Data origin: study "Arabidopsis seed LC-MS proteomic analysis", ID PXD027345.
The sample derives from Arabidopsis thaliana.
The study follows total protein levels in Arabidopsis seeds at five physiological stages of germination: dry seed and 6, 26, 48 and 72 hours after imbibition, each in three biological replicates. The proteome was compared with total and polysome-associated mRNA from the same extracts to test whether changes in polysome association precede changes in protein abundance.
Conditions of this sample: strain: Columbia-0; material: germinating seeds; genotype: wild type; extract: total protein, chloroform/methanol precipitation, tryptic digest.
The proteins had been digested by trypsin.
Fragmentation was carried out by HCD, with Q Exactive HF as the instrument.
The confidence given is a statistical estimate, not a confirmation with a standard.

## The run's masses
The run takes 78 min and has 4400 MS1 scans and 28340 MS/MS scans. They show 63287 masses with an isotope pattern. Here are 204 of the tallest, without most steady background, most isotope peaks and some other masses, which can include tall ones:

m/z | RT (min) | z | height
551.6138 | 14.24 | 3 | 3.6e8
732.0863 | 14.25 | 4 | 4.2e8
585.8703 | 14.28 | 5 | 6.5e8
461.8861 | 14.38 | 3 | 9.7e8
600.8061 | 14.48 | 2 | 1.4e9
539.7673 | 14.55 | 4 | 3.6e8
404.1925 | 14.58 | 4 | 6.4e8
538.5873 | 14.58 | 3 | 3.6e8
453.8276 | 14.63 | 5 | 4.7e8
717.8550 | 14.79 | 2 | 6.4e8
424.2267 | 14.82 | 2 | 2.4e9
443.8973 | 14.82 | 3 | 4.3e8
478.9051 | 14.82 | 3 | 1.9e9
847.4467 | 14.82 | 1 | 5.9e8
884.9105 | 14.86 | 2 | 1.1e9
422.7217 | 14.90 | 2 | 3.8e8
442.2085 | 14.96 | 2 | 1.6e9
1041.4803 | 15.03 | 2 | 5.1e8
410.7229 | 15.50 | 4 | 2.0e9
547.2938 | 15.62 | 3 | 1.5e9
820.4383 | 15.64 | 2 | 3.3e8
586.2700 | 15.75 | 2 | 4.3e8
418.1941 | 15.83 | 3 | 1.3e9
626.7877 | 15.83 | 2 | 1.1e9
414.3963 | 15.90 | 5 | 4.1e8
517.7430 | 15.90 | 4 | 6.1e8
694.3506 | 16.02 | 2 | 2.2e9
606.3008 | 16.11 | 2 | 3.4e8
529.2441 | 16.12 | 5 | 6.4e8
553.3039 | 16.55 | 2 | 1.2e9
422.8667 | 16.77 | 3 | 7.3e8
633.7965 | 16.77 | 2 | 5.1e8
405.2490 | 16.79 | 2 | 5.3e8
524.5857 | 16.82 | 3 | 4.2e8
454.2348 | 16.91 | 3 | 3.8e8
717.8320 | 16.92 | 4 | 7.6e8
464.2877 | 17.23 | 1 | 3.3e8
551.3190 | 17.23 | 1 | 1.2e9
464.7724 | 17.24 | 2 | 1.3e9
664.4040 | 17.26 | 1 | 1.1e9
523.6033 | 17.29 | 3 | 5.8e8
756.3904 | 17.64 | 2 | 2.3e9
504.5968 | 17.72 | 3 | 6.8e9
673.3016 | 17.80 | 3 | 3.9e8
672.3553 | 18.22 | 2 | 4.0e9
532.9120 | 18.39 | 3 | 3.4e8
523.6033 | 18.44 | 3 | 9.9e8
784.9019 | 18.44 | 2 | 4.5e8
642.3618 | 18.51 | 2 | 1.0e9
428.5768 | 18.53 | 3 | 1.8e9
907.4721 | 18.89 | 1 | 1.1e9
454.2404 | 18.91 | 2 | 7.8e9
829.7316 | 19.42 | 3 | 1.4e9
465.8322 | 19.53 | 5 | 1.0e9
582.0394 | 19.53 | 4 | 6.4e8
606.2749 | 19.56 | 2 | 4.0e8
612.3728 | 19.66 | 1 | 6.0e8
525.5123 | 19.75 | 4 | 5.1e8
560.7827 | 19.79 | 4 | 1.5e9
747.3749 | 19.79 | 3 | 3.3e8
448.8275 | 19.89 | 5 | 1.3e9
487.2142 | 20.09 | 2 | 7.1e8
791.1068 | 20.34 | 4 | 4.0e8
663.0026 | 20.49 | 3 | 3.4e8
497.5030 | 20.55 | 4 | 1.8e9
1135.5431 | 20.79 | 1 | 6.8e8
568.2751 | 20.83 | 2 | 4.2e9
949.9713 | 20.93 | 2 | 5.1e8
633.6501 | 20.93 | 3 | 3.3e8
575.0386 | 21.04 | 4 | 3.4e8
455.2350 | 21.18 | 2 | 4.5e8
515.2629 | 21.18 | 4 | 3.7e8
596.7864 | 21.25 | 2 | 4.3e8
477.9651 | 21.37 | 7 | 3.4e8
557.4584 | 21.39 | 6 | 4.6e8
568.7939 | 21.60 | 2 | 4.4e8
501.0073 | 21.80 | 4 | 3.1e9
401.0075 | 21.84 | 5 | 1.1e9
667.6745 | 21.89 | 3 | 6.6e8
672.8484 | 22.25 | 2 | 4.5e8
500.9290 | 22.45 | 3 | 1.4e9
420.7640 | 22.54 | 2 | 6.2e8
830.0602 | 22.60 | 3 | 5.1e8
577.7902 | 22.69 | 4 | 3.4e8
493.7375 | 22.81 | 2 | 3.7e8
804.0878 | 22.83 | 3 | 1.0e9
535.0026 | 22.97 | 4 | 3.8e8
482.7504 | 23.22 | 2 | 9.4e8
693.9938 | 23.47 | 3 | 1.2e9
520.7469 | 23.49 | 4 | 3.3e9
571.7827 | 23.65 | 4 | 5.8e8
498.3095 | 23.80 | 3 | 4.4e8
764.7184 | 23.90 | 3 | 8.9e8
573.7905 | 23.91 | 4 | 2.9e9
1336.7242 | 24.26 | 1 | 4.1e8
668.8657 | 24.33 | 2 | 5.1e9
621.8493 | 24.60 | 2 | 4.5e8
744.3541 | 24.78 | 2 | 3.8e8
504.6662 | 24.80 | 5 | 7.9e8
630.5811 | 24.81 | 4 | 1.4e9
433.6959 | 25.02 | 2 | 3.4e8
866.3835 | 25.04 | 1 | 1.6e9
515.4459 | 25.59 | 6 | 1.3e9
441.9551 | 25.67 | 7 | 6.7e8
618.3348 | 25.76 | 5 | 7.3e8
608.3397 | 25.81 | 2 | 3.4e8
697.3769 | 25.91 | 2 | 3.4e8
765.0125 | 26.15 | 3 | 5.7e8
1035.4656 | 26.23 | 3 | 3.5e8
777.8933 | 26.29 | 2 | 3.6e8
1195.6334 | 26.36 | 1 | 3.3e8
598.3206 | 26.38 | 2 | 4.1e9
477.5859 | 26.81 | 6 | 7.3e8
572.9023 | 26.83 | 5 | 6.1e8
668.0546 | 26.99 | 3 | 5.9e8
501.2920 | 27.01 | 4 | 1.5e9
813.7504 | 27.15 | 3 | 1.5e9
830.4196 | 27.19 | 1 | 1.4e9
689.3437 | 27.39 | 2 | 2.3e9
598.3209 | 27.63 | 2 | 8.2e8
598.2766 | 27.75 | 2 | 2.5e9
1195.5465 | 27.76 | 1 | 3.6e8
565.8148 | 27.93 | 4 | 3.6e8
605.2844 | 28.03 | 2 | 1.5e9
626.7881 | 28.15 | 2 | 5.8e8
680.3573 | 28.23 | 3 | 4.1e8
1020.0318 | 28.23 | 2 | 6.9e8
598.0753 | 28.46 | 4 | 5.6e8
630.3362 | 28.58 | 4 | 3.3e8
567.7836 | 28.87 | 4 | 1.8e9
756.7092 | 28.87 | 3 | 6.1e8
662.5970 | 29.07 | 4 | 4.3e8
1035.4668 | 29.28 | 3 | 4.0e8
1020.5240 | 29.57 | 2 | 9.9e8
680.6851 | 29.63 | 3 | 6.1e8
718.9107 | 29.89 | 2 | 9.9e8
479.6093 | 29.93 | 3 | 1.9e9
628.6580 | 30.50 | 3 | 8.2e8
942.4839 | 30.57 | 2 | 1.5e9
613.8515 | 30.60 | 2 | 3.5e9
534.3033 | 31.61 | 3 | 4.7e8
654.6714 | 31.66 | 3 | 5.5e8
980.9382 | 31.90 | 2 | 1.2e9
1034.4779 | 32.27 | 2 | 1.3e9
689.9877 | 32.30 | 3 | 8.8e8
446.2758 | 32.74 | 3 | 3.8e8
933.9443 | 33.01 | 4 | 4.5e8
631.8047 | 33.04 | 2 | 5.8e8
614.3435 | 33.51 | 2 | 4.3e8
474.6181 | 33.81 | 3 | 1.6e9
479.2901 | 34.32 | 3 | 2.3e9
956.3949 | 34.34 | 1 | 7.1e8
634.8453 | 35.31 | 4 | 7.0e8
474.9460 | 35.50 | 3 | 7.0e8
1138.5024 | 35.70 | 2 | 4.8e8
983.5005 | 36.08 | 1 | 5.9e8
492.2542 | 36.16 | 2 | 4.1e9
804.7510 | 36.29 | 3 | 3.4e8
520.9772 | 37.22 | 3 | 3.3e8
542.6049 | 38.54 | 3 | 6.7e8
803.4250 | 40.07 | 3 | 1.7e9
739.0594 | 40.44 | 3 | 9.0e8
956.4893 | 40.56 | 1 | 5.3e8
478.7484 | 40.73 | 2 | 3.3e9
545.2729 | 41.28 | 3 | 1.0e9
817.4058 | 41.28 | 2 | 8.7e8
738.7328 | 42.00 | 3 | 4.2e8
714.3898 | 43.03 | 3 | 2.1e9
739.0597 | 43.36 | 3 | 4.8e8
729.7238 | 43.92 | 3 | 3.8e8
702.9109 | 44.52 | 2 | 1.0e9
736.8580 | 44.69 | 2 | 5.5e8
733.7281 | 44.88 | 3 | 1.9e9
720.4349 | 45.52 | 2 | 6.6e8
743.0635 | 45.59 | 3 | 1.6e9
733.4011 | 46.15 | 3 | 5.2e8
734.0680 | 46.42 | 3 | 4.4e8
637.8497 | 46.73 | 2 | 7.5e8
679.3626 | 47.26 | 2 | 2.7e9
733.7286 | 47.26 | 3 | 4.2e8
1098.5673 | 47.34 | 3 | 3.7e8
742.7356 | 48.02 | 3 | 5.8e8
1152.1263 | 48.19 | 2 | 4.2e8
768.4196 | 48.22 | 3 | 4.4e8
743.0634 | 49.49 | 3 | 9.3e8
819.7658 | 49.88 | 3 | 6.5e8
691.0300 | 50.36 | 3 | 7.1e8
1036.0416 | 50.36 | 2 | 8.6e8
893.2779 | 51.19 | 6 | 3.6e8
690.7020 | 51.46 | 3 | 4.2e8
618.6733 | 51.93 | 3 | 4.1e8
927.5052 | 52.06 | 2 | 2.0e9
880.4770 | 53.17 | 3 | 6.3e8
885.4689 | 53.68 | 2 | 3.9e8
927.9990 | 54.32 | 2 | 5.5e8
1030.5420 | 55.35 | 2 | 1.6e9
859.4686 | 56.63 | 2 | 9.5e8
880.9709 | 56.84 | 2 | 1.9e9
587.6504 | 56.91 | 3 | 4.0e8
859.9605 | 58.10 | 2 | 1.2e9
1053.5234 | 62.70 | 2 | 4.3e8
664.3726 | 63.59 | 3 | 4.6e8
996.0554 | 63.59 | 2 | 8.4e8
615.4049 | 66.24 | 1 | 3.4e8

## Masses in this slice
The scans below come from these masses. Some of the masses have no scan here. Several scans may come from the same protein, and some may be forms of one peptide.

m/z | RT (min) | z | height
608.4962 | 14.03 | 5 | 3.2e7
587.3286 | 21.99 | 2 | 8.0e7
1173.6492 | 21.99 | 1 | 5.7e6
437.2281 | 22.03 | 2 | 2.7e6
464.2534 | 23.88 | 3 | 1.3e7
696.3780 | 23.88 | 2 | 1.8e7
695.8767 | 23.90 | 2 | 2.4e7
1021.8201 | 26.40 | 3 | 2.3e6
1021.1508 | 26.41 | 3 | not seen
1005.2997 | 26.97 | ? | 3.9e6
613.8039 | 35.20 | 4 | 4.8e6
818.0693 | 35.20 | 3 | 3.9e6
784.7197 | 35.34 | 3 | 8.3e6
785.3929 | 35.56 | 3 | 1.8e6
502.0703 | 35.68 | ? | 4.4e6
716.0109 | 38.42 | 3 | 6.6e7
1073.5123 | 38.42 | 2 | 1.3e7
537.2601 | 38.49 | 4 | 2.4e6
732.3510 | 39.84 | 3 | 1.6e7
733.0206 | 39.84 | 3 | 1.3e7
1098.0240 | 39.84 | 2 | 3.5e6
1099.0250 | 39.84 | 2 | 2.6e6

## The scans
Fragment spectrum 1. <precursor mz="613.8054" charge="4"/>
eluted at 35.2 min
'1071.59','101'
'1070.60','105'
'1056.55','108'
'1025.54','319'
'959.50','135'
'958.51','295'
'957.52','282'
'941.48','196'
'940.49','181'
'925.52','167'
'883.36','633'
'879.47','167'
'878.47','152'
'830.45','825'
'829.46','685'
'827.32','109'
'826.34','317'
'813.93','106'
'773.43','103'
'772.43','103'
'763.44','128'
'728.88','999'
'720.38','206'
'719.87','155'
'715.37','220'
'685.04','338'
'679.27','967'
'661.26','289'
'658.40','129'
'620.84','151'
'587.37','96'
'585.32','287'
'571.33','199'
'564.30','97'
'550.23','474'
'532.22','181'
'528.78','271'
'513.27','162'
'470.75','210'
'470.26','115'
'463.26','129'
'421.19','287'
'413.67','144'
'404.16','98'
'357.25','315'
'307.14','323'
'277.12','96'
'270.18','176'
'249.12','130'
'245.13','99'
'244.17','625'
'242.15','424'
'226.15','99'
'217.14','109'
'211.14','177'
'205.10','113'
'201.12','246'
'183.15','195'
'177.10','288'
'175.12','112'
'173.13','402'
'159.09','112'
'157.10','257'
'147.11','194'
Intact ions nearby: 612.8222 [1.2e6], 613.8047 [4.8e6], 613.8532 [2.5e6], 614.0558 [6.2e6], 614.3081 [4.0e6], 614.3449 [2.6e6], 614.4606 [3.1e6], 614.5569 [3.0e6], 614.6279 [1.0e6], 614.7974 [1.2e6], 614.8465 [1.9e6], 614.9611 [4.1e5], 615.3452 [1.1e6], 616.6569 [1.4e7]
Peak assignments:
- 147.11: y1
- 307.14: y2
- 421.19: y3
- 550.23: y4
- 679.27: y5
- 826.34: y6
- 413.67: y6^2
- 883.36: y7
- 715.37: b6
- 463.26: b8^2
- 1056.55: b9
- 528.78: b9^2
- 585.32: b10^2
- 620.84: b11^2
- 728.88: b13^2
- 813.93: b15^2
- 404.16: y3-17
- 532.22: y4-18
- 661.26: y5-18
- 719.87: b13-18^2
- 177.10: internal GF-28
- 183.15: internal PI-28
- 205.10: internal GF
- 211.14: internal PI
- 217.14: internal IM-28
- 245.13: internal IM
- 249.12: internal FE-28
- 277.12: internal FE
- 720.38: b13-18^2 13C
Best match: TREAKEPIMIATDLGFEENC[Carbamidomethyl]K
Est. probability: 0.99
Alternatives: none close
Source protein: Glucose and ribitol dehydrogenase homolog 2 (At3g05260, Q9MA93)
Probably co-isolated: GVLQGNAMVLPK (2+, m/z 613.85): b2 157.10, y2 244.17, b3 270.18, y3 357.25, y6 658.40, y8 829.46, y9 957.52, y10 1070.60

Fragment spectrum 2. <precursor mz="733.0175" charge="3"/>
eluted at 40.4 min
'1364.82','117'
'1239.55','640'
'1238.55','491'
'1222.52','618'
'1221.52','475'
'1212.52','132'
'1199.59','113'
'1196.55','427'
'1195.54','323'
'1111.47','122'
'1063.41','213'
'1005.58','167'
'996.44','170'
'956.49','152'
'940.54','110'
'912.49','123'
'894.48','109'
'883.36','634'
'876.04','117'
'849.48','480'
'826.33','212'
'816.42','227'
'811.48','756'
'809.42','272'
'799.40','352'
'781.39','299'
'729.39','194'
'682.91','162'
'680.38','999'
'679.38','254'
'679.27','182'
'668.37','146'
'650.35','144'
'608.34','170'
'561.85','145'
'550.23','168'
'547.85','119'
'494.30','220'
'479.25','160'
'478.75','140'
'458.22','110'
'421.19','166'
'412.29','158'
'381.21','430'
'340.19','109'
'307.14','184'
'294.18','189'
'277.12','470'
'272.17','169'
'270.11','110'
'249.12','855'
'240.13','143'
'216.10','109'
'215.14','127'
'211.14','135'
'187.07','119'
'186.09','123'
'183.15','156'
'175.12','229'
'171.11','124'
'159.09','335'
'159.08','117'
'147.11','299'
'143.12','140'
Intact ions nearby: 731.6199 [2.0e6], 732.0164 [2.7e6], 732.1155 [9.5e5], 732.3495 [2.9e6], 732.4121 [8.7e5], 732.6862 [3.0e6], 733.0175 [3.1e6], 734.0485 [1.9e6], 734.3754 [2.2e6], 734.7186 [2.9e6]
Peak assignments:
- 147.11: y1
- 307.14: y2
- 421.19: y3
- 550.23: y4
- 679.27: y5
- 826.33: y6
- 883.36: y7
- 996.44: y8
- 1111.47: y9
- 1212.52: y10
- 458.22: b4
- 668.37: b6
- 799.40: b7
- 912.49: b8
- 1199.59: b11
- 650.35: b6-18
- 781.39: b7-18
- 894.48: b8-18
- 340.19: internal EPI
Best match: EAKEPIMIATDLGFEENC[Carbamidomethyl]K via the M+2 peak
Est. probability: 0.99
Alternatives: none close
Source protein: Glucose and ribitol dehydrogenase homolog 2 (At3g05260, Q9MA93)

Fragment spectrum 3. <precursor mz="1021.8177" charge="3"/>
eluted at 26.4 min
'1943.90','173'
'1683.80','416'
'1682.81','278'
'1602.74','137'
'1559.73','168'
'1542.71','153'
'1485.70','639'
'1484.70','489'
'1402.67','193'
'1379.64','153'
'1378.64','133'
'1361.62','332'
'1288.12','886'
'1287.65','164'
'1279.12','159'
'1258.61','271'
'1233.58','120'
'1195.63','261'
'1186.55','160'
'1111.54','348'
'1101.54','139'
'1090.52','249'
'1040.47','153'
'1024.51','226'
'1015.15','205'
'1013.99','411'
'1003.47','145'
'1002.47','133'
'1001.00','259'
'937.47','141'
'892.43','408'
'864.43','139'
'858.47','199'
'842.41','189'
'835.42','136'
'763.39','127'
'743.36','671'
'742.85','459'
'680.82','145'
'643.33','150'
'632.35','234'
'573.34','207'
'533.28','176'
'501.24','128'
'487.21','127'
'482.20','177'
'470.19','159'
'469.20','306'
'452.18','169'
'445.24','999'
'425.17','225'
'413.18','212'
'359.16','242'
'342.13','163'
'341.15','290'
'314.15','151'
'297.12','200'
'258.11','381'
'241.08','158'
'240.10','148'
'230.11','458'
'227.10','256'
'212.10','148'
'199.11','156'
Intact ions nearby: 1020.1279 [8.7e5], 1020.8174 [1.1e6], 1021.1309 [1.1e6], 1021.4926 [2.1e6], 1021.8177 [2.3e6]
Peak assignments:
- 445.24: y4
- 573.34: y5
- 937.47: y8
- 1024.51: y9
- 1111.54: y10
- 1258.61: y11
- 1484.70: y13
- 742.85: y13^2
- 1682.81: y15
- 1402.67: y25^2
- 258.11: b2
- 359.16: b3
- 487.21: b4
- 1379.64: b12
- 240.10: b2-18
- 241.08: b2-17
- 341.15: b3-18
- 342.13: b3-17
- 469.20: b4-18
- 470.19: b4-17
- 1002.47: b9-18
- 1101.54: b10-18
- 1361.62: b12-18
- 1559.73: b14-18
- 230.11: a2
- 199.11: internal PT
- 227.10: internal EP
- 452.18: internal SSNY
- 743.36: y13^2 13C
- 1003.47: b9-18 13C
- 1485.70: y13 13C
- 1683.80: y15 13C
Best match: QETQPGIQ[Deamidated]HVMEPTPEFSSSNYKPSNK via the M+2 peak
Est. probability: 0.85
Alternatives: none close
Source protein: Glucose and ribitol dehydrogenase homolog 2 (At3g05260, Q9MA93)

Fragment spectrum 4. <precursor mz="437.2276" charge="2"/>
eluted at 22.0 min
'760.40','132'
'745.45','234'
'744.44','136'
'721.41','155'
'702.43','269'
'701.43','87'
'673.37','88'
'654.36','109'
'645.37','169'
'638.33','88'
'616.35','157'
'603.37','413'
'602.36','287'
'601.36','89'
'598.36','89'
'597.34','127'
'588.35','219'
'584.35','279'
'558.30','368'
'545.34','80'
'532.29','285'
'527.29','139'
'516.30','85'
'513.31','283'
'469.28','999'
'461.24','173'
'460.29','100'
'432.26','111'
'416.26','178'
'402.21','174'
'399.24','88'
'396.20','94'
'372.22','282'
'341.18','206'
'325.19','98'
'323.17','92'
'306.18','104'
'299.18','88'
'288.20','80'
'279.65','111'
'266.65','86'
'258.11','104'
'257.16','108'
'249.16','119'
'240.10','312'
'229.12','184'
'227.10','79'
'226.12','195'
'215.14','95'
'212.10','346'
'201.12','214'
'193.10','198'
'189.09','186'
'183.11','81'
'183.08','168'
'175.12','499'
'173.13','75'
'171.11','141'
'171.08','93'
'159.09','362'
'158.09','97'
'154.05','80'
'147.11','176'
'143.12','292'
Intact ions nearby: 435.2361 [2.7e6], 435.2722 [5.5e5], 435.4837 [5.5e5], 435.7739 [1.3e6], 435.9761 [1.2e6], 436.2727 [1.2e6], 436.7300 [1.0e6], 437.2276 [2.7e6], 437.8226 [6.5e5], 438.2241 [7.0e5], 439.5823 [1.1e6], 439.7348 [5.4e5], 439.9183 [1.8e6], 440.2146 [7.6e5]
Peak assignments:
- 147.11: y1
- 372.22: y3
- 469.28: y4
- 616.35: y5
- 673.37: y6
- 760.40: y7
- 258.11: b3
- 257.16: y2-18
- 183.08: b2-18
- 240.10: b3-18
- 323.17: internal PPQ
Best match: [Acetyl]-ASGFPPQK
Est. probability: 0.99
Alternatives: none close
Source protein: Glucose and ribitol dehydrogenase homolog 2 (At3g05260, Q9MA93)

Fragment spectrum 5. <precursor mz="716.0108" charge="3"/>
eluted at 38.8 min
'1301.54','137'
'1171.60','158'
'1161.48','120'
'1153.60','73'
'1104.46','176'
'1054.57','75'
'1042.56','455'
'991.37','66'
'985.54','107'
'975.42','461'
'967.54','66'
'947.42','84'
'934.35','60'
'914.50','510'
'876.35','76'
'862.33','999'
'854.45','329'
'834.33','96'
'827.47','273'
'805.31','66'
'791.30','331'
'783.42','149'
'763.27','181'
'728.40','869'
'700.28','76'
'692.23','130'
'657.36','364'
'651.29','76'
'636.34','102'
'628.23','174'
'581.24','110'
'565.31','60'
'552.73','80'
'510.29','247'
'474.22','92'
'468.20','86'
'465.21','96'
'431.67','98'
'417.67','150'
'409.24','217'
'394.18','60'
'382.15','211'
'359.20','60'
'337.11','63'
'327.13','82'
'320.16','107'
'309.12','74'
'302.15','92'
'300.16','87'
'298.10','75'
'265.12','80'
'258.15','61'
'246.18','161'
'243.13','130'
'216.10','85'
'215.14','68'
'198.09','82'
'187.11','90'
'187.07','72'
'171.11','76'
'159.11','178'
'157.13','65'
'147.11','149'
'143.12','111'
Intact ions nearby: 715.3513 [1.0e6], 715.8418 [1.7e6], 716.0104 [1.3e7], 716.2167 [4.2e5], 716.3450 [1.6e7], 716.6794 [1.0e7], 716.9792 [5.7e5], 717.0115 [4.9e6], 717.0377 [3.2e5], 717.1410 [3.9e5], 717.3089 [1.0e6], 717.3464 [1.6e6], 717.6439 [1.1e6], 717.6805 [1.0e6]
Peak assignments:
- 147.11: y1
- 246.18: y2
- 409.24: y3
- 510.29: y4
- 657.36: y5
- 728.40: y6
- 827.47: y7
- 914.50: y8
- 985.54: y9
- 1042.56: y10
- 1171.60: y11
- 171.11: b2
- 468.20: b4
- 628.23: b5
- 791.30: b6
- 862.33: b7
- 431.67: b7^2
- 975.42: b8
- 1104.46: b9
- 552.73: b9^2
- 1161.48: b10
- 581.24: b10^2
- 1153.60: y11-18
- 1301.54: b12-18
- 143.12: a2
- 834.33: a7
- 947.42: a8
- 159.11: internal SV-28
- 187.07: internal EG
- 187.11: internal SV
- 198.09: internal GAS-18
- 215.14: internal LE-28
- 216.10: internal GAS
- 243.13: internal LE
- 258.15: internal ASV
- 265.12: internal TY
- 298.10: internal C[Carbamidomethyl]H
- 300.16: internal LEG
- 302.15: internal AFT-18
- 320.16: internal AFT
Best match: AVC[Carbamidomethyl]HC[Carbamidomethyl]YALEGASVAFTYVK
Est. probability: 0.99
Alternatives: none close
Source protein: Glucose and ribitol dehydrogenase homolog 2 (At3g05260, Q9MA93)

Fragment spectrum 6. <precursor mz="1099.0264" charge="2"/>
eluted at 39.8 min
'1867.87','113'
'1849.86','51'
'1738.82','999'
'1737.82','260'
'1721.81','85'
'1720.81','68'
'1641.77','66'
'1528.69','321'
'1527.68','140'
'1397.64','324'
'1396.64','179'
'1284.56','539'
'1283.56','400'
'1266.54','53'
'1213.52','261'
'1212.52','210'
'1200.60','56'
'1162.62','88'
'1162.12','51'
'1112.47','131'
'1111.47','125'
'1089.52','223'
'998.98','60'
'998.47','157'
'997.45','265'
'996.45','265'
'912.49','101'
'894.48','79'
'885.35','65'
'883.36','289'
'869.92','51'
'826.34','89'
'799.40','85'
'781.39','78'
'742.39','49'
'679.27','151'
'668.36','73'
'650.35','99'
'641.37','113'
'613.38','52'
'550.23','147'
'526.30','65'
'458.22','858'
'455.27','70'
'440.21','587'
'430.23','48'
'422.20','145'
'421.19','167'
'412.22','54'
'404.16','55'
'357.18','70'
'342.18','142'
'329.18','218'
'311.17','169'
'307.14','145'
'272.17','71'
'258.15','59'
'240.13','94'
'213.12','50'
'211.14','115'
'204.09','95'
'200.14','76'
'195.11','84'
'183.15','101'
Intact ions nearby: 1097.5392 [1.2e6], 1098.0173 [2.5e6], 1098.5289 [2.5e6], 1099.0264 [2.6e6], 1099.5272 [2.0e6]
Peak assignments:
- 307.14: y2
- 421.19: y3
- 550.23: y4
- 679.27: y5
- 826.34: y6
- 883.36: y7
- 996.45: y8
- 1111.47: y9
- 1212.52: y10
- 1283.56: y11
- 1396.64: y12
- 1527.68: y13
- 1737.82: y15
- 329.18: b3
- 458.22: b4
- 668.36: b6
- 799.40: b7
- 912.49: b8
- 404.16: y3-17
- 1266.54: y11-17
- 311.17: b3-18
- 440.21: b4-18
- 650.35: b6-18
- 781.39: b7-18
- 894.48: b8-18
- 430.23: a4
- 183.15: internal PI-28
- 200.14: internal AK
- 211.14: internal PI
- 240.13: internal KE-18
- 258.15: internal KE
- 342.18: internal PIM
- 455.27: internal PIMI
- 526.30: internal PIMIA
- 997.45: y8 13C
- 1112.47: y9 13C
- 1213.52: y10 13C
- 1284.56: y11 13C
- 1397.64: y12 13C
- 1528.69: y13 13C
- 1738.82: y15 13C
Best match: EAKEPIMIATDLGFEENC[Carbamidomethyl]K via the M+2 peak
Est. probability: 0.95
Alternatives: none close
Source protein: Glucose and ribitol dehydrogenase homolog 2 (At3g05260, Q9MA93)

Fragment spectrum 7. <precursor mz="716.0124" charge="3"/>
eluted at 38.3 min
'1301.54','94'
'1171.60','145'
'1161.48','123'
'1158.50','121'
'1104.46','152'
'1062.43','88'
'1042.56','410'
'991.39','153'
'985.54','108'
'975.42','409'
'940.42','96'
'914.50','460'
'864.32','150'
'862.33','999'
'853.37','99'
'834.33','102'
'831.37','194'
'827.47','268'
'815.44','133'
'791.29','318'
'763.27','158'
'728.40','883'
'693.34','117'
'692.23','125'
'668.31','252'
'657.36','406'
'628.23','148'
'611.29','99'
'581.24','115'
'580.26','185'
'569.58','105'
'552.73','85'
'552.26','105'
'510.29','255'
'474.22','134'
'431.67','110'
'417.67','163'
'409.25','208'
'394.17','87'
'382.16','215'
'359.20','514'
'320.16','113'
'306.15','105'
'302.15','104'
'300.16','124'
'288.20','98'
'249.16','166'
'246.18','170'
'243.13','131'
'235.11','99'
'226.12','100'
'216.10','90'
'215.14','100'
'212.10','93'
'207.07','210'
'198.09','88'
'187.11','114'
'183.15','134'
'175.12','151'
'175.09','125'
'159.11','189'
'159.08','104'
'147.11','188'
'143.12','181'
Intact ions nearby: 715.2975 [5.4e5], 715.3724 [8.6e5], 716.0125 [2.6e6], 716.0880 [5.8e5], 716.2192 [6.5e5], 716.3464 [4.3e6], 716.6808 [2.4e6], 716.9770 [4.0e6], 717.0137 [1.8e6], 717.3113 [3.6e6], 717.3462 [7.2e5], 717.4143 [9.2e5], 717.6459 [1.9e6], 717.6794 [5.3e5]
Same precursor as scan 5. The peaks in common include scan 5's y4, y5, y6, y7, y8, y9, y10 and y11.
Peak assignments:
- 147.11: y1
- 246.18: y2
- 409.25: y3
- 510.29: y4
- 657.36: y5
- 728.40: y6
- 827.47: y7
- 914.50: y8
- 985.54: y9
- 1042.56: y10
- 1171.60: y11
- 628.23: b5
- 791.29: b6
- 862.33: b7
- 431.67: b7^2
- 975.42: b8
- 1104.46: b9
- 552.73: b9^2
- 1161.48: b10
- 581.24: b10^2
- 1301.54: b12-18
- 143.12: a2
- 159.08: internal AS
- 159.11: internal SV-28
- 187.11: internal SV
- 198.09: internal GAS-18
- 215.14: internal LE-28
- 216.10: internal GAS
- 235.11: internal YA
- 243.13: internal LE
- 300.16: internal LEG
- 302.15: internal AFT-18
- 320.16: internal AFT
Best match: AVC[Carbamidomethyl]HC[Carbamidomethyl]YALEGASVAFTYVK
Est. probability: 0.99
Alternatives: none close
Source protein: Glucose and ribitol dehydrogenase homolog 2 (At3g05260, Q9MA93)

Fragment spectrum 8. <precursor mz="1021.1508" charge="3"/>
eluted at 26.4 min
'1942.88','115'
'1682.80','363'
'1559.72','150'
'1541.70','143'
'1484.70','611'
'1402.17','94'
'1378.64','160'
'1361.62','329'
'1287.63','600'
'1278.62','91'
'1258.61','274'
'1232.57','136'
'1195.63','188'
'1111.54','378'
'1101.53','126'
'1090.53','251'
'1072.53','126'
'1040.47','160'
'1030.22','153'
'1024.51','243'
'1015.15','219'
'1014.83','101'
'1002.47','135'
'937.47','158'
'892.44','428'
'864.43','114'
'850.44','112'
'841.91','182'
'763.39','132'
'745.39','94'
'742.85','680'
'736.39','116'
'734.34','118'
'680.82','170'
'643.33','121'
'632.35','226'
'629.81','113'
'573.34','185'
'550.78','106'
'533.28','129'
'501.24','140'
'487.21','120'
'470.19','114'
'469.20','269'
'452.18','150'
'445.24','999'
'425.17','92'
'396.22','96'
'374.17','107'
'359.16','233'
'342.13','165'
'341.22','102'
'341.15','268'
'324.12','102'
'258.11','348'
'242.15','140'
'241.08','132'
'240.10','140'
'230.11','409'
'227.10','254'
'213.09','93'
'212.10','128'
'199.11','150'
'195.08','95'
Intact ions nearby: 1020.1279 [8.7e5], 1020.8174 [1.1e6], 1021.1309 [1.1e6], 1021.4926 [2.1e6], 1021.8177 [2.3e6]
Peak assignments:
- 445.24: y4
- 573.34: y5
- 850.44: y7
- 937.47: y8
- 1024.51: y9
- 1111.54: y10
- 1258.61: y11
- 629.81: y11^2
- 1484.70: y13
- 742.85: y13^2
- 1682.80: y15
- 841.91: y15^2
- 1942.88: y17
- 1287.63: y23^2
- 1402.17: y25^2
- 258.11: b2
- 359.16: b3
- 487.21: b4
- 1378.64: b12
- 734.34: y13-17^2
- 1278.62: y23-18^2
- 240.10: b2-18
- 241.08: b2-17
- 341.15: b3-18
- 342.13: b3-17
- 469.20: b4-18
- 470.19: b4-17
- 1002.47: b9-17
- 501.24: b9-18^2
- 1101.53: b10-17
- 550.78: b10-18^2
- 1232.57: b11-17
- 1361.62: b12-17
- 680.82: b12-18^2
- 1559.72: b14-17
- 230.11: a2
- 1015.15: p-17^3
- 199.11: internal PT
- 227.10: internal EP
- 242.15: internal IQ
- 374.17: internal PEF
- 396.22: internal QPGI
- 452.18: internal SSNY
- 533.28: internal PGIQH
- 632.35: internal PGIQHV
Best match: QETQPGIQHVMEPTPEFSSSNYKPSNK via the M+1 peak
Est. probability: 0.99
Alternatives: none close
Source protein: Glucose and ribitol dehydrogenase homolog 2 (At3g05260, Q9MA93)

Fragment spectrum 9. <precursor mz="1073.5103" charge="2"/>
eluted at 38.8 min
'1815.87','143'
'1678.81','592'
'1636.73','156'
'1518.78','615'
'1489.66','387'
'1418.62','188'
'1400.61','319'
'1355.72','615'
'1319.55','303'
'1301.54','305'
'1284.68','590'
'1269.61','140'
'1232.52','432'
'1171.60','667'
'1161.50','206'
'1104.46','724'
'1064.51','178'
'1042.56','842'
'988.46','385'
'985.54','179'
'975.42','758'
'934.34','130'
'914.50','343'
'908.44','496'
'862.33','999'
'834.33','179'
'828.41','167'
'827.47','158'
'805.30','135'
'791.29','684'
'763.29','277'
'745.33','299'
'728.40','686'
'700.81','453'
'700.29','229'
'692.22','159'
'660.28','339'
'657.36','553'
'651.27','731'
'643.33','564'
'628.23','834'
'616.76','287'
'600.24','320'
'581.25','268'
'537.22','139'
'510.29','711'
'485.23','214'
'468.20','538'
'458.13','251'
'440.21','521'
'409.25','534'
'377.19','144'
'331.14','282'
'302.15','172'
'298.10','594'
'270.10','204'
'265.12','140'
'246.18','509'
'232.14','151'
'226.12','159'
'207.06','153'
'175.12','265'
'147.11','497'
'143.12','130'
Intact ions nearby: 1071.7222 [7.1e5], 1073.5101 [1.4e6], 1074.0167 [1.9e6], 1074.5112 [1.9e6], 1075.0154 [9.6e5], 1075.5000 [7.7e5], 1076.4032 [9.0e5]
The same neutral mass as scan 5, at another charge and at about the same time. Shared peaks include that scan's y4, y5, y6, y7, y8, y9, y10 and y11.
Peak assignments:
- 147.11: y1
- 246.18: y2
- 409.25: y3
- 510.29: y4
- 657.36: y5
- 728.40: y6
- 827.47: y7
- 914.50: y8
- 985.54: y9
- 1042.56: y10
- 1171.60: y11
- 1284.68: y12
- 1355.72: y13
- 1518.78: y14
- 1678.81: y15
- 1815.87: y16
- 908.44: y16^2
- 988.46: y17^2
- 331.14: b3
- 468.20: b4
- 628.23: b5
- 791.29: b6
- 862.33: b7
- 975.42: b8
- 1104.46: b9
- 581.25: b10^2
- 1232.52: b11
- 616.76: b11^2
- 1319.55: b12
- 660.28: b12^2
- 1418.62: b13
- 1489.66: b14
- 745.33: b14^2
- 1636.73: b15
- 1301.54: b12-18
- 651.27: b12-18^2
- 1400.61: b13-18
- 700.81: b13-18^2
- 143.12: a2
- 440.21: a4
- 600.24: a5
- 1064.51: p-18^2
- 265.12: internal TY
- 270.10: internal C[Carbamidomethyl]H-28
- 298.10: internal C[Carbamidomethyl]H
- 458.13: internal C[Carbamidomethyl]HC[Carbamidomethyl]
Best match: AVC[Carbamidomethyl]HC[Carbamidomethyl]YALEGASVAFTYVK
Est. probability: 0.99
Alternatives: none close
Source protein: Glucose and ribitol dehydrogenase homolog 2 (At3g05260, Q9MA93)

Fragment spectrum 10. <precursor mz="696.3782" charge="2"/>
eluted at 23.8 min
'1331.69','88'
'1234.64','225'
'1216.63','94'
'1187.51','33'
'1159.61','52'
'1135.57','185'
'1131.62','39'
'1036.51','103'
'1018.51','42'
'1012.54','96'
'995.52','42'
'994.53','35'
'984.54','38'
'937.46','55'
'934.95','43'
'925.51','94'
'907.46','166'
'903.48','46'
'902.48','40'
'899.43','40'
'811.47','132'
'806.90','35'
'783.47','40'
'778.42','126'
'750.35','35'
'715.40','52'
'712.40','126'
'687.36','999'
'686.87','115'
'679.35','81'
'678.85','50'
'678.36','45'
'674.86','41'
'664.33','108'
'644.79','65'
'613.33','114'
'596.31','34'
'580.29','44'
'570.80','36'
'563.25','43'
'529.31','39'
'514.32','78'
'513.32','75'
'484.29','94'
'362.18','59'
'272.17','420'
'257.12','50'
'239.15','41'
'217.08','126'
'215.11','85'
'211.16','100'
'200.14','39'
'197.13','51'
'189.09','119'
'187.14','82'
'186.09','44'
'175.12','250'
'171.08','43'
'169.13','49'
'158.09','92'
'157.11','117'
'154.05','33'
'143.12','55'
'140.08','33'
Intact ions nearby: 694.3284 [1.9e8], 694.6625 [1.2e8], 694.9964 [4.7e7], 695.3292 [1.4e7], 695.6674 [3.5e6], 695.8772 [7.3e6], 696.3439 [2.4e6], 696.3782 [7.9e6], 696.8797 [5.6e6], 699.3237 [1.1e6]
Peak assignments:
- 175.12: y1
- 580.29: y5
- 679.35: y6
- 778.42: y7
- 907.46: y8
- 1036.51: y9
- 1135.57: y10
- 1234.64: y11
- 484.29: b4
- 613.33: b5
- 712.40: b6
- 811.47: b7
- 925.51: b8
- 1012.54: b9
- 1159.61: b10
- 1216.63: b11
- 157.11: y1-18
- 158.09: y1-17
- 215.11: y2-17
- 362.18: y3-17
- 563.25: y5-17
- 239.15: b2-17
- 596.31: b5-17
- 994.53: b9-18
- 995.52: b9-17
- 783.47: a7
- 984.54: a9
- 1131.62: a10
- 686.87: p-18^2
- 687.36: p-17^2
Best match: RVVEEVVNSFGR via the M+1 peak
Est. probability: 0.99
Alternatives: none close
Source protein: Glucose and ribitol dehydrogenase homolog 2 (At3g05260, Q9MA93)

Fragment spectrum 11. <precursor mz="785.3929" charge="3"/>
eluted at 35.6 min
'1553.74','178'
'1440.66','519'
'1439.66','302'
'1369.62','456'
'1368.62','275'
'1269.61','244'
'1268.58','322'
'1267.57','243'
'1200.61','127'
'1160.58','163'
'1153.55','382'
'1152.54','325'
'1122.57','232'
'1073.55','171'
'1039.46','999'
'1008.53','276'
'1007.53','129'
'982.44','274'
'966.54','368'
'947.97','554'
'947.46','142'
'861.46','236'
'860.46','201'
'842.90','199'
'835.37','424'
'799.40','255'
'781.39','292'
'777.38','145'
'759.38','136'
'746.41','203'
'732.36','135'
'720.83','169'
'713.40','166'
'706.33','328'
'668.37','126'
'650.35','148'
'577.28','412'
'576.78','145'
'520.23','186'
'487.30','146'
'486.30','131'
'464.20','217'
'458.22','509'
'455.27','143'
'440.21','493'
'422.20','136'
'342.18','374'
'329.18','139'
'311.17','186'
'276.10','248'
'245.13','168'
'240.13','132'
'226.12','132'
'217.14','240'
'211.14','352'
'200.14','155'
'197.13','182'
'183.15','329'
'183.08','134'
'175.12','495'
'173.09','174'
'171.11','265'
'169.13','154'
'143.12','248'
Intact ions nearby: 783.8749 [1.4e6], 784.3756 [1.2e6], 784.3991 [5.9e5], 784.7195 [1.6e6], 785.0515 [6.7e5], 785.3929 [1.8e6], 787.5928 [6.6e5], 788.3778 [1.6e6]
Peak assignments:
- 175.12: y1
- 577.28: y4
- 706.33: y5
- 835.37: y6
- 982.44: y7
- 1039.46: y8
- 520.23: y8^2
- 1152.54: y9
- 576.78: y9^2
- 1267.57: y10
- 1368.62: y11
- 1439.66: y12
- 947.46: y16^2
- 329.18: b3
- 458.22: b4
- 668.37: b6
- 799.40: b7
- 183.08: b2-18
- 311.17: b3-18
- 440.21: b4-18
- 650.35: b6-18
- 781.39: b7-18
- 173.09: a2
- 143.12: internal LG-28
- 171.11: internal LG
- 183.15: internal PI-28
- 200.14: internal AK
- 211.14: internal PI
- 217.14: internal IM-28
- 245.13: internal IM
- 342.18: internal PIM
- 455.27: internal PIMI
- 947.97: y16^2 13C
- 1153.55: y9 13C
- 1268.58: y10 13C
- 1369.62: y11 13C
- 1440.66: y12 13C
Best match: EAKEPIMIATDLGFEENC[Carbamidomethyl]KR via the M+3 peak
Est. probability: 0.99
Alternatives: none close
Source protein: Glucose and ribitol dehydrogenase homolog 2 (At3g05260, Q9MA93)

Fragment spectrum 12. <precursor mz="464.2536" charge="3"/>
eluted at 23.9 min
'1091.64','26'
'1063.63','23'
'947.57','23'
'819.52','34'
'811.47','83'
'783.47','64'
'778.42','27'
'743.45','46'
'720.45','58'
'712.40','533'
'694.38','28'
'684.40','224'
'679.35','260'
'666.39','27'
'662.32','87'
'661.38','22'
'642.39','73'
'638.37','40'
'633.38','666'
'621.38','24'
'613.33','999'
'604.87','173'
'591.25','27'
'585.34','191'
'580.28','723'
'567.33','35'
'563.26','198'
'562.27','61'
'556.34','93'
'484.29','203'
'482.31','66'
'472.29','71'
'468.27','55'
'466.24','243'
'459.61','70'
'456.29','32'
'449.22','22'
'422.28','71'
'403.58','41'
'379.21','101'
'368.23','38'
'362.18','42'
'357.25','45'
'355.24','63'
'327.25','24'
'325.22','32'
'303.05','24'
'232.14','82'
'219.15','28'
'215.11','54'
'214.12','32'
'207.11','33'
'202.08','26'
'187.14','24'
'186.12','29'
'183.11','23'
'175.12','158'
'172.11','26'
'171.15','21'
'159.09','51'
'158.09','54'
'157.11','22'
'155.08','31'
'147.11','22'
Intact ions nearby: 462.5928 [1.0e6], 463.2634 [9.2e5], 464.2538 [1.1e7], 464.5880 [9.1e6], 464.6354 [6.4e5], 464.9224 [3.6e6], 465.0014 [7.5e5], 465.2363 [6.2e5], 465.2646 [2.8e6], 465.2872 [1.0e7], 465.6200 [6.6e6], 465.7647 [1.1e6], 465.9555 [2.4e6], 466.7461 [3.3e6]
Peak assignments:
- 175.12: y1
- 232.14: y2
- 379.21: y3
- 466.24: y4
- 580.28: y5
- 679.35: y6
- 778.42: y7
- 355.24: b3
- 484.29: b4
- 613.33: b5
- 712.40: b6
- 811.47: b7
- 157.11: y1-18
- 158.09: y1-17
- 215.11: y2-17
- 362.18: y3-17
- 449.22: y4-17
- 562.27: y5-18
- 563.26: y5-17
- 662.32: y6-17
- 694.38: b6-18
- 327.25: a3
- 456.29: a4
- 585.34: a5
- 684.40: a6
- 783.47: a7
- 186.12: internal VN-28
- 202.08: internal NS
- 214.12: internal VN
Best match: RVVEEVVNSFGR
Est. probability: 0.99
Alternatives: none close
Source protein: Glucose and ribitol dehydrogenase homolog 2 (At3g05260, Q9MA93)

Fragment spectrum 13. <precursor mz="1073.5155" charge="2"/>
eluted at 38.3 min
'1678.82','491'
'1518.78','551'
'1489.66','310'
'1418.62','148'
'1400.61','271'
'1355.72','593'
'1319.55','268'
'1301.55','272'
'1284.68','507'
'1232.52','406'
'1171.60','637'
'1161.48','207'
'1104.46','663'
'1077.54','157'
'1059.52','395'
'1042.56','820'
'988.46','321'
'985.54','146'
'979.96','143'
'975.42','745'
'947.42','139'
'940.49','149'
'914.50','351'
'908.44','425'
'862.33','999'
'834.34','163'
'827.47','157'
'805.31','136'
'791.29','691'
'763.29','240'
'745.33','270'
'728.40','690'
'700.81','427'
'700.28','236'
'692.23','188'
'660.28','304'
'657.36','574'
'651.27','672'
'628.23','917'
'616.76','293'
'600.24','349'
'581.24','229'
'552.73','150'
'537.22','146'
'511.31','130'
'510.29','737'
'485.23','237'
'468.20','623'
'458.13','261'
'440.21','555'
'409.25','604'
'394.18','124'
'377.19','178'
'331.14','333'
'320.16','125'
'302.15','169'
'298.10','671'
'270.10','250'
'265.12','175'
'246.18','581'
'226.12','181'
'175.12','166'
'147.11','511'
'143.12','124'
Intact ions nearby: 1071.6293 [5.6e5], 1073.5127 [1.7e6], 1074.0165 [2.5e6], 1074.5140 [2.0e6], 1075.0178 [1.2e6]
Same neutral mass as scan 7, in a different charge state and at about the same time. Recurring here: that scan's y4, y5, y6, y7, y8, y9, y10 and y11.
Peak assignments:
- 147.11: y1
- 246.18: y2
- 409.25: y3
- 510.29: y4
- 657.36: y5
- 728.40: y6
- 827.47: y7
- 914.50: y8
- 985.54: y9
- 1042.56: y10
- 1171.60: y11
- 1284.68: y12
- 1355.72: y13
- 1518.78: y14
- 1678.82: y15
- 908.44: y16^2
- 988.46: y17^2
- 331.14: b3
- 468.20: b4
- 628.23: b5
- 791.29: b6
- 862.33: b7
- 975.42: b8
- 1104.46: b9
- 552.73: b9^2
- 1161.48: b10
- 581.24: b10^2
- 1232.52: b11
- 616.76: b11^2
- 1319.55: b12
- 660.28: b12^2
- 1418.62: b13
- 1489.66: b14
- 745.33: b14^2
- 1301.55: b12-18
- 651.27: b12-18^2
- 1400.61: b13-18
- 700.81: b13-18^2
- 143.12: a2
- 440.21: a4
- 600.24: a5
- 834.34: a7
- 947.42: a8
- 265.12: internal TY
- 270.10: internal C[Carbamidomethyl]H-28
- 298.10: internal C[Carbamidomethyl]H
- 302.15: internal AFT-18
- 320.16: internal AFT
- 458.13: internal C[Carbamidomethyl]HC[Carbamidomethyl]
Best match: AVC[Carbamidomethyl]HC[Carbamidomethyl]YALEGASVAFTYVK
Est. probability: 0.99
Alternatives: none close
Source protein: Glucose and ribitol dehydrogenase homolog 2 (At3g05260, Q9MA93)

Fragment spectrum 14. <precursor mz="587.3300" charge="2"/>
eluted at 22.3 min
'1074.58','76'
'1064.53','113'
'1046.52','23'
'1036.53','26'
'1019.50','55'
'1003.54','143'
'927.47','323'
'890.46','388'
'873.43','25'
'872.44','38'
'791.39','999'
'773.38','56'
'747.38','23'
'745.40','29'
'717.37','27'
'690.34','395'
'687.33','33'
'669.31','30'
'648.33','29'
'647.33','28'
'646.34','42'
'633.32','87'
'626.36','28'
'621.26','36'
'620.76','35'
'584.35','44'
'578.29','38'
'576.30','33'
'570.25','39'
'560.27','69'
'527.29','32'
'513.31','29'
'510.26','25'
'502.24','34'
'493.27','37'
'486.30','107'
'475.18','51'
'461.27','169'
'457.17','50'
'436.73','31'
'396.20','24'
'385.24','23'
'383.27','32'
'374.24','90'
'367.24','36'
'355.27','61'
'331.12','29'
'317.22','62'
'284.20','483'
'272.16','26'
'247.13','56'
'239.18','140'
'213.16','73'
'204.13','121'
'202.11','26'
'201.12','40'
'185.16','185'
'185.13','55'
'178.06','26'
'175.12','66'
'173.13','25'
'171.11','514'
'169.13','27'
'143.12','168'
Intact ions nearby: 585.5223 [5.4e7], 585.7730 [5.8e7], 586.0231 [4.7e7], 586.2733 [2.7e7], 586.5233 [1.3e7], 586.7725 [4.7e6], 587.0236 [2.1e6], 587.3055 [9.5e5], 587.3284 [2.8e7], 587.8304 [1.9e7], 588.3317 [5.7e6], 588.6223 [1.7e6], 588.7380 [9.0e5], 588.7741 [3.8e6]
Peak assignments:
- 204.13: y2
- 317.22: y3
- 374.24: y4
- 461.27: y5
- 576.30: y6
- 633.32: y7
- 690.34: y8
- 791.39: y9
- 396.20: y9^2
- 890.46: y10
- 1003.54: y11
- 1074.58: y12
- 171.11: b2
- 284.20: b3
- 383.27: b4
- 773.38: y9-18
- 873.43: y10-17
- 436.73: y10-18^2
- 493.27: y11-18^2
- 143.12: a2
- 355.27: a4
- 173.13: internal VT-28
- 185.13: internal AL
- 185.16: internal LV-28
- 201.12: internal VT
- 213.16: internal LV
- 331.12: internal TGGD
- 385.24: internal ALVT
Best match: VALVTGGDSGIGK
Est. probability: 0.99
Alternatives: none close
Source protein: Glucose and ribitol dehydrogenase homolog 2 (At3g05260, Q9MA93)

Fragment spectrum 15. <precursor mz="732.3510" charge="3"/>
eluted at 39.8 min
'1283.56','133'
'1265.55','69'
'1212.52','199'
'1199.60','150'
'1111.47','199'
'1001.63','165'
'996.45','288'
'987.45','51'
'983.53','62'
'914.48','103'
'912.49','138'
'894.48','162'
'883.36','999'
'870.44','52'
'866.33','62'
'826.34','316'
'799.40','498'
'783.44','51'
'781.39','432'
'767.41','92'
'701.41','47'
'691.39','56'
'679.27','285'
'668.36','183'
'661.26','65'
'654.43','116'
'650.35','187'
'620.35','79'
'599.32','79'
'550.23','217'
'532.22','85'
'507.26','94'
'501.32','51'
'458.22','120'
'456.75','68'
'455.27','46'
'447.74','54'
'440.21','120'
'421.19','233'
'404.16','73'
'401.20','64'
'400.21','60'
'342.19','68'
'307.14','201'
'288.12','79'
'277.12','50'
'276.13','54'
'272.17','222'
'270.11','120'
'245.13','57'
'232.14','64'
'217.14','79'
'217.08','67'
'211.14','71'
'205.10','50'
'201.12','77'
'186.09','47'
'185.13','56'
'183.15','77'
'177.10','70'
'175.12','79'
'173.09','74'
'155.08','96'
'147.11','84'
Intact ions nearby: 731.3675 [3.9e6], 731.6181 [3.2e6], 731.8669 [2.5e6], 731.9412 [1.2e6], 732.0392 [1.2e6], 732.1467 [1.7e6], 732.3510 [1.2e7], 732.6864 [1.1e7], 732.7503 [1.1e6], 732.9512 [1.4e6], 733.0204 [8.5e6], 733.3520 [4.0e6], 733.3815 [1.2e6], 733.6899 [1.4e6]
Compared with scan 1, this peptide measures about 257.16 Da lighter. The peaks in common include scan 1's y1, y2, y3, y4, y5, y6 and y7. Moved by the same mass, divided by the ion's charge: that scan's b9 to 799.40 (b7 here), b9^2 to 400.21 (b7^2 here), b10^2 to 456.75 (b8^2 here).
Peak assignments:
- 147.11: y1
- 307.14: y2
- 421.19: y3
- 550.23: y4
- 679.27: y5
- 826.34: y6
- 883.36: y7
- 996.45: y8
- 1111.47: y9
- 1212.52: y10
- 1283.56: y11
- 458.22: b4
- 668.36: b6
- 799.40: b7
- 400.21: b7^2
- 912.49: b8
- 456.75: b8^2
- 983.53: b9
- 1199.60: b11
- 404.16: y3-17
- 532.22: y4-18
- 661.26: y5-18
- 866.33: y7-17
- 1265.55: y11-18
- 440.21: b4-18
- 650.35: b6-18
- 781.39: b7-18
- 894.48: b8-18
- 447.74: b8-18^2
- 173.09: a2
- 177.10: internal GF-28
- 183.15: internal PI-28
- 185.13: internal IA
- 205.10: internal GF
- 211.14: internal PI
- 217.08: internal TD
- 217.14: internal IM-28
- 245.13: internal IM
- 270.11: internal ATD-18
- 277.12: internal FE
- 288.12: internal ATD
- 342.19: internal PIM
- 401.20: internal IATD
- 455.27: internal PIMI
Best match: EAKEPIMIATDLGFEENC[Carbamidomethyl]K
Est. probability: 0.99
Alternatives: none close
Source protein: Glucose and ribitol dehydrogenase homolog 2 (At3g05260, Q9MA93)

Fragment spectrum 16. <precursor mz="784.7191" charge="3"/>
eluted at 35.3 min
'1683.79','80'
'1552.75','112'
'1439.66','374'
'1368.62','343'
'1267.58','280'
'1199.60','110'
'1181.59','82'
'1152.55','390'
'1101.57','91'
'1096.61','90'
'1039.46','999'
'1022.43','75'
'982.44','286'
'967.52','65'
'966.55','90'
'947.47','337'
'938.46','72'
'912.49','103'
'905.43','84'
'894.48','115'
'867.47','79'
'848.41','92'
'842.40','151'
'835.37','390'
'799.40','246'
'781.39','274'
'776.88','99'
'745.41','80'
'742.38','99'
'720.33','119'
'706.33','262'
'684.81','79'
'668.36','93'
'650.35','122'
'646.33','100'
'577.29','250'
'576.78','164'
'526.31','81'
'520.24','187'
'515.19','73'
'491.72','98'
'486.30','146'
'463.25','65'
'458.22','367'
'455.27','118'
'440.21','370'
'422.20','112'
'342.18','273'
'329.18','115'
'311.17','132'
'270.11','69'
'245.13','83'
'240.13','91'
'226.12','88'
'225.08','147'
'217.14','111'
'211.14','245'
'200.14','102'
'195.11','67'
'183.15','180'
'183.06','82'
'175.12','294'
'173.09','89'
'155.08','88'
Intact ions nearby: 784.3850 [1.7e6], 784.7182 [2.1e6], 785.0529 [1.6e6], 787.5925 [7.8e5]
Peak assignments:
- 175.12: y1
- 463.25: y3
- 577.29: y4
- 706.33: y5
- 835.37: y6
- 982.44: y7
- 491.72: y7^2
- 1039.46: y8
- 520.24: y8^2
- 1152.55: y9
- 576.78: y9^2
- 1267.58: y10
- 1368.62: y11
- 684.81: y11^2
- 1439.66: y12
- 720.33: y12^2
- 1552.75: y13
- 776.88: y13^2
- 1683.79: y14
- 842.40: y14^2
- 947.47: y16^2
- 329.18: b3
- 458.22: b4
- 668.36: b6
- 799.40: b7
- 912.49: b8
- 1199.60: b11
- 938.46: y16-18^2
- 311.17: b3-18
- 440.21: b4-18
- 650.35: b6-18
- 781.39: b7-18
- 894.48: b8-18
- 1181.59: b11-18
- 173.09: a2
- 183.15: internal PI-28
- 200.14: internal AK
- 211.14: internal PI
- 217.14: internal IM-28
- 245.13: internal IM
- 342.18: internal PIM
- 455.27: internal PIMI
- 526.31: internal PIMIA
Best match: EAKEPIMIATDLGFEENC[Carbamidomethyl]KR via the M+1 peak
Est. probability: 0.99
Alternatives: none close
Source protein: Glucose and ribitol dehydrogenase homolog 2 (At3g05260, Q9MA93)

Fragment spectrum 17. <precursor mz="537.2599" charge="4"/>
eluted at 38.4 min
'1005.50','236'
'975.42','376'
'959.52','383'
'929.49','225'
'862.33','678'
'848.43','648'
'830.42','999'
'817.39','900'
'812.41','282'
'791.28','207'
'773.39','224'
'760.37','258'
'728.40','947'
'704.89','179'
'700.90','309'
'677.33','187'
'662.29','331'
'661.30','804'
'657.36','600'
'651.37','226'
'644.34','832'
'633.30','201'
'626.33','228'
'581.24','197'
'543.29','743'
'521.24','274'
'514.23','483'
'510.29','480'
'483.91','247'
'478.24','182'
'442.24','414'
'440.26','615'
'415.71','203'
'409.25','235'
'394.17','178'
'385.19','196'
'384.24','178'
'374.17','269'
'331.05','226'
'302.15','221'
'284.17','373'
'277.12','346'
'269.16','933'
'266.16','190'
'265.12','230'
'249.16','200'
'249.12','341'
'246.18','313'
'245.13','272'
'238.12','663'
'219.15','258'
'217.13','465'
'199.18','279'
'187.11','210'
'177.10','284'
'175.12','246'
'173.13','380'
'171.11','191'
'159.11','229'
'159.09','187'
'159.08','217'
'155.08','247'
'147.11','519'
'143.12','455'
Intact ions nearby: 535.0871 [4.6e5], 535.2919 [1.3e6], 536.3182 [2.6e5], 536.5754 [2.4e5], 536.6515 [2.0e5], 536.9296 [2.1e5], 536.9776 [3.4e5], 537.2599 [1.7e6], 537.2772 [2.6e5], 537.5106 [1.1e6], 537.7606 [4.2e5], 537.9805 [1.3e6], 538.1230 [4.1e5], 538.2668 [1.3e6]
Same neutral mass as scan 5, in a different charge state and at about the same time. The peaks in common include scan 5's b8, b10^2, y1, y2, y3, y4, y5 and y6.
Peak assignments:
- 147.11: y1
- 246.18: y2
- 409.25: y3
- 510.29: y4
- 657.36: y5
- 728.40: y6
- 171.11: b2
- 862.33: b7
- 975.42: b8
- 581.24: b10^2
- 143.12: a2
Best match: AVC[Carbamidomethyl]HC[Carbamidomethyl]YALEGASVAFTYVK
Est. probability: 0.99
Alternatives: none close
Source protein: Glucose and ribitol dehydrogenase homolog 2 (At3g05260, Q9MA93)

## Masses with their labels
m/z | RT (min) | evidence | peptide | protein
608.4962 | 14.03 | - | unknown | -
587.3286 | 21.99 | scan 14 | VALVTGGDSGIGK | At3g05260
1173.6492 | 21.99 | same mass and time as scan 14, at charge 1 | VALVTGGDSGIGK | At3g05260
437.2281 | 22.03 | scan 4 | [Acetyl]-ASGFPPQK | At3g05260
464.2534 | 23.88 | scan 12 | RVVEEVVNSFGR | At3g05260
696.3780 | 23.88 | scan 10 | RVVEEVVNSFGR via the M+1 peak | At3g05260
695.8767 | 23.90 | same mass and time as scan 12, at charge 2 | RVVEEVVNSFGR | At3g05260
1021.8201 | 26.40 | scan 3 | QETQPGIQ[Deamidated]HVMEPTPEFSSSNYKPSNK via the M+2 peak | At3g05260
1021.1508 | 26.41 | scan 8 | QETQPGIQHVMEPTPEFSSSNYKPSNK via the M+1 peak | At3g05260
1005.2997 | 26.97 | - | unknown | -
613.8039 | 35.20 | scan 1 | TREAKEPIMIATDLGFEENC[Carbamidomethyl]K | At3g05260
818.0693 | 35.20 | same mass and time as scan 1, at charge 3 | TREAKEPIMIATDLGFEENC[Carbamidomethyl]K | At3g05260
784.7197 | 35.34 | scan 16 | EAKEPIMIATDLGFEENC[Carbamidomethyl]KR via the M+1 peak | At3g05260
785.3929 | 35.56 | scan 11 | EAKEPIMIATDLGFEENC[Carbamidomethyl]KR via the M+3 peak | At3g05260
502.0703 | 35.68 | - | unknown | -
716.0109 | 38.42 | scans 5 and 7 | AVC[Carbamidomethyl]HC[Carbamidomethyl]YALEGASVAFTYVK | At3g05260
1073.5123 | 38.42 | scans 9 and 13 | AVC[Carbamidomethyl]HC[Carbamidomethyl]YALEGASVAFTYVK | At3g05260
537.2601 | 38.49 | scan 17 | AVC[Carbamidomethyl]HC[Carbamidomethyl]YALEGASVAFTYVK | At3g05260
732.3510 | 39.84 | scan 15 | EAKEPIMIATDLGFEENC[Carbamidomethyl]K | At3g05260
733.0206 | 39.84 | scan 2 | EAKEPIMIATDLGFEENC[Carbamidomethyl]K via the M+2 peak | At3g05260
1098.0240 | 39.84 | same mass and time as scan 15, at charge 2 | EAKEPIMIATDLGFEENC[Carbamidomethyl]K | At3g05260
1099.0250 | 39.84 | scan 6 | EAKEPIMIATDLGFEENC[Carbamidomethyl]K via the M+2 peak | At3g05260

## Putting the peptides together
- Scans 1, 2, 3, 4, 5, 6, 7, 8, 9, 10, 11, 12, 13, 14, 15, 16 and 17: 8 peptides of Glucose and ribitol dehydrogenase homolog 2 (At3g05260, Q9MA93). These scans cover residues 2-36, 41-72 and 91-123 of its 289 residues.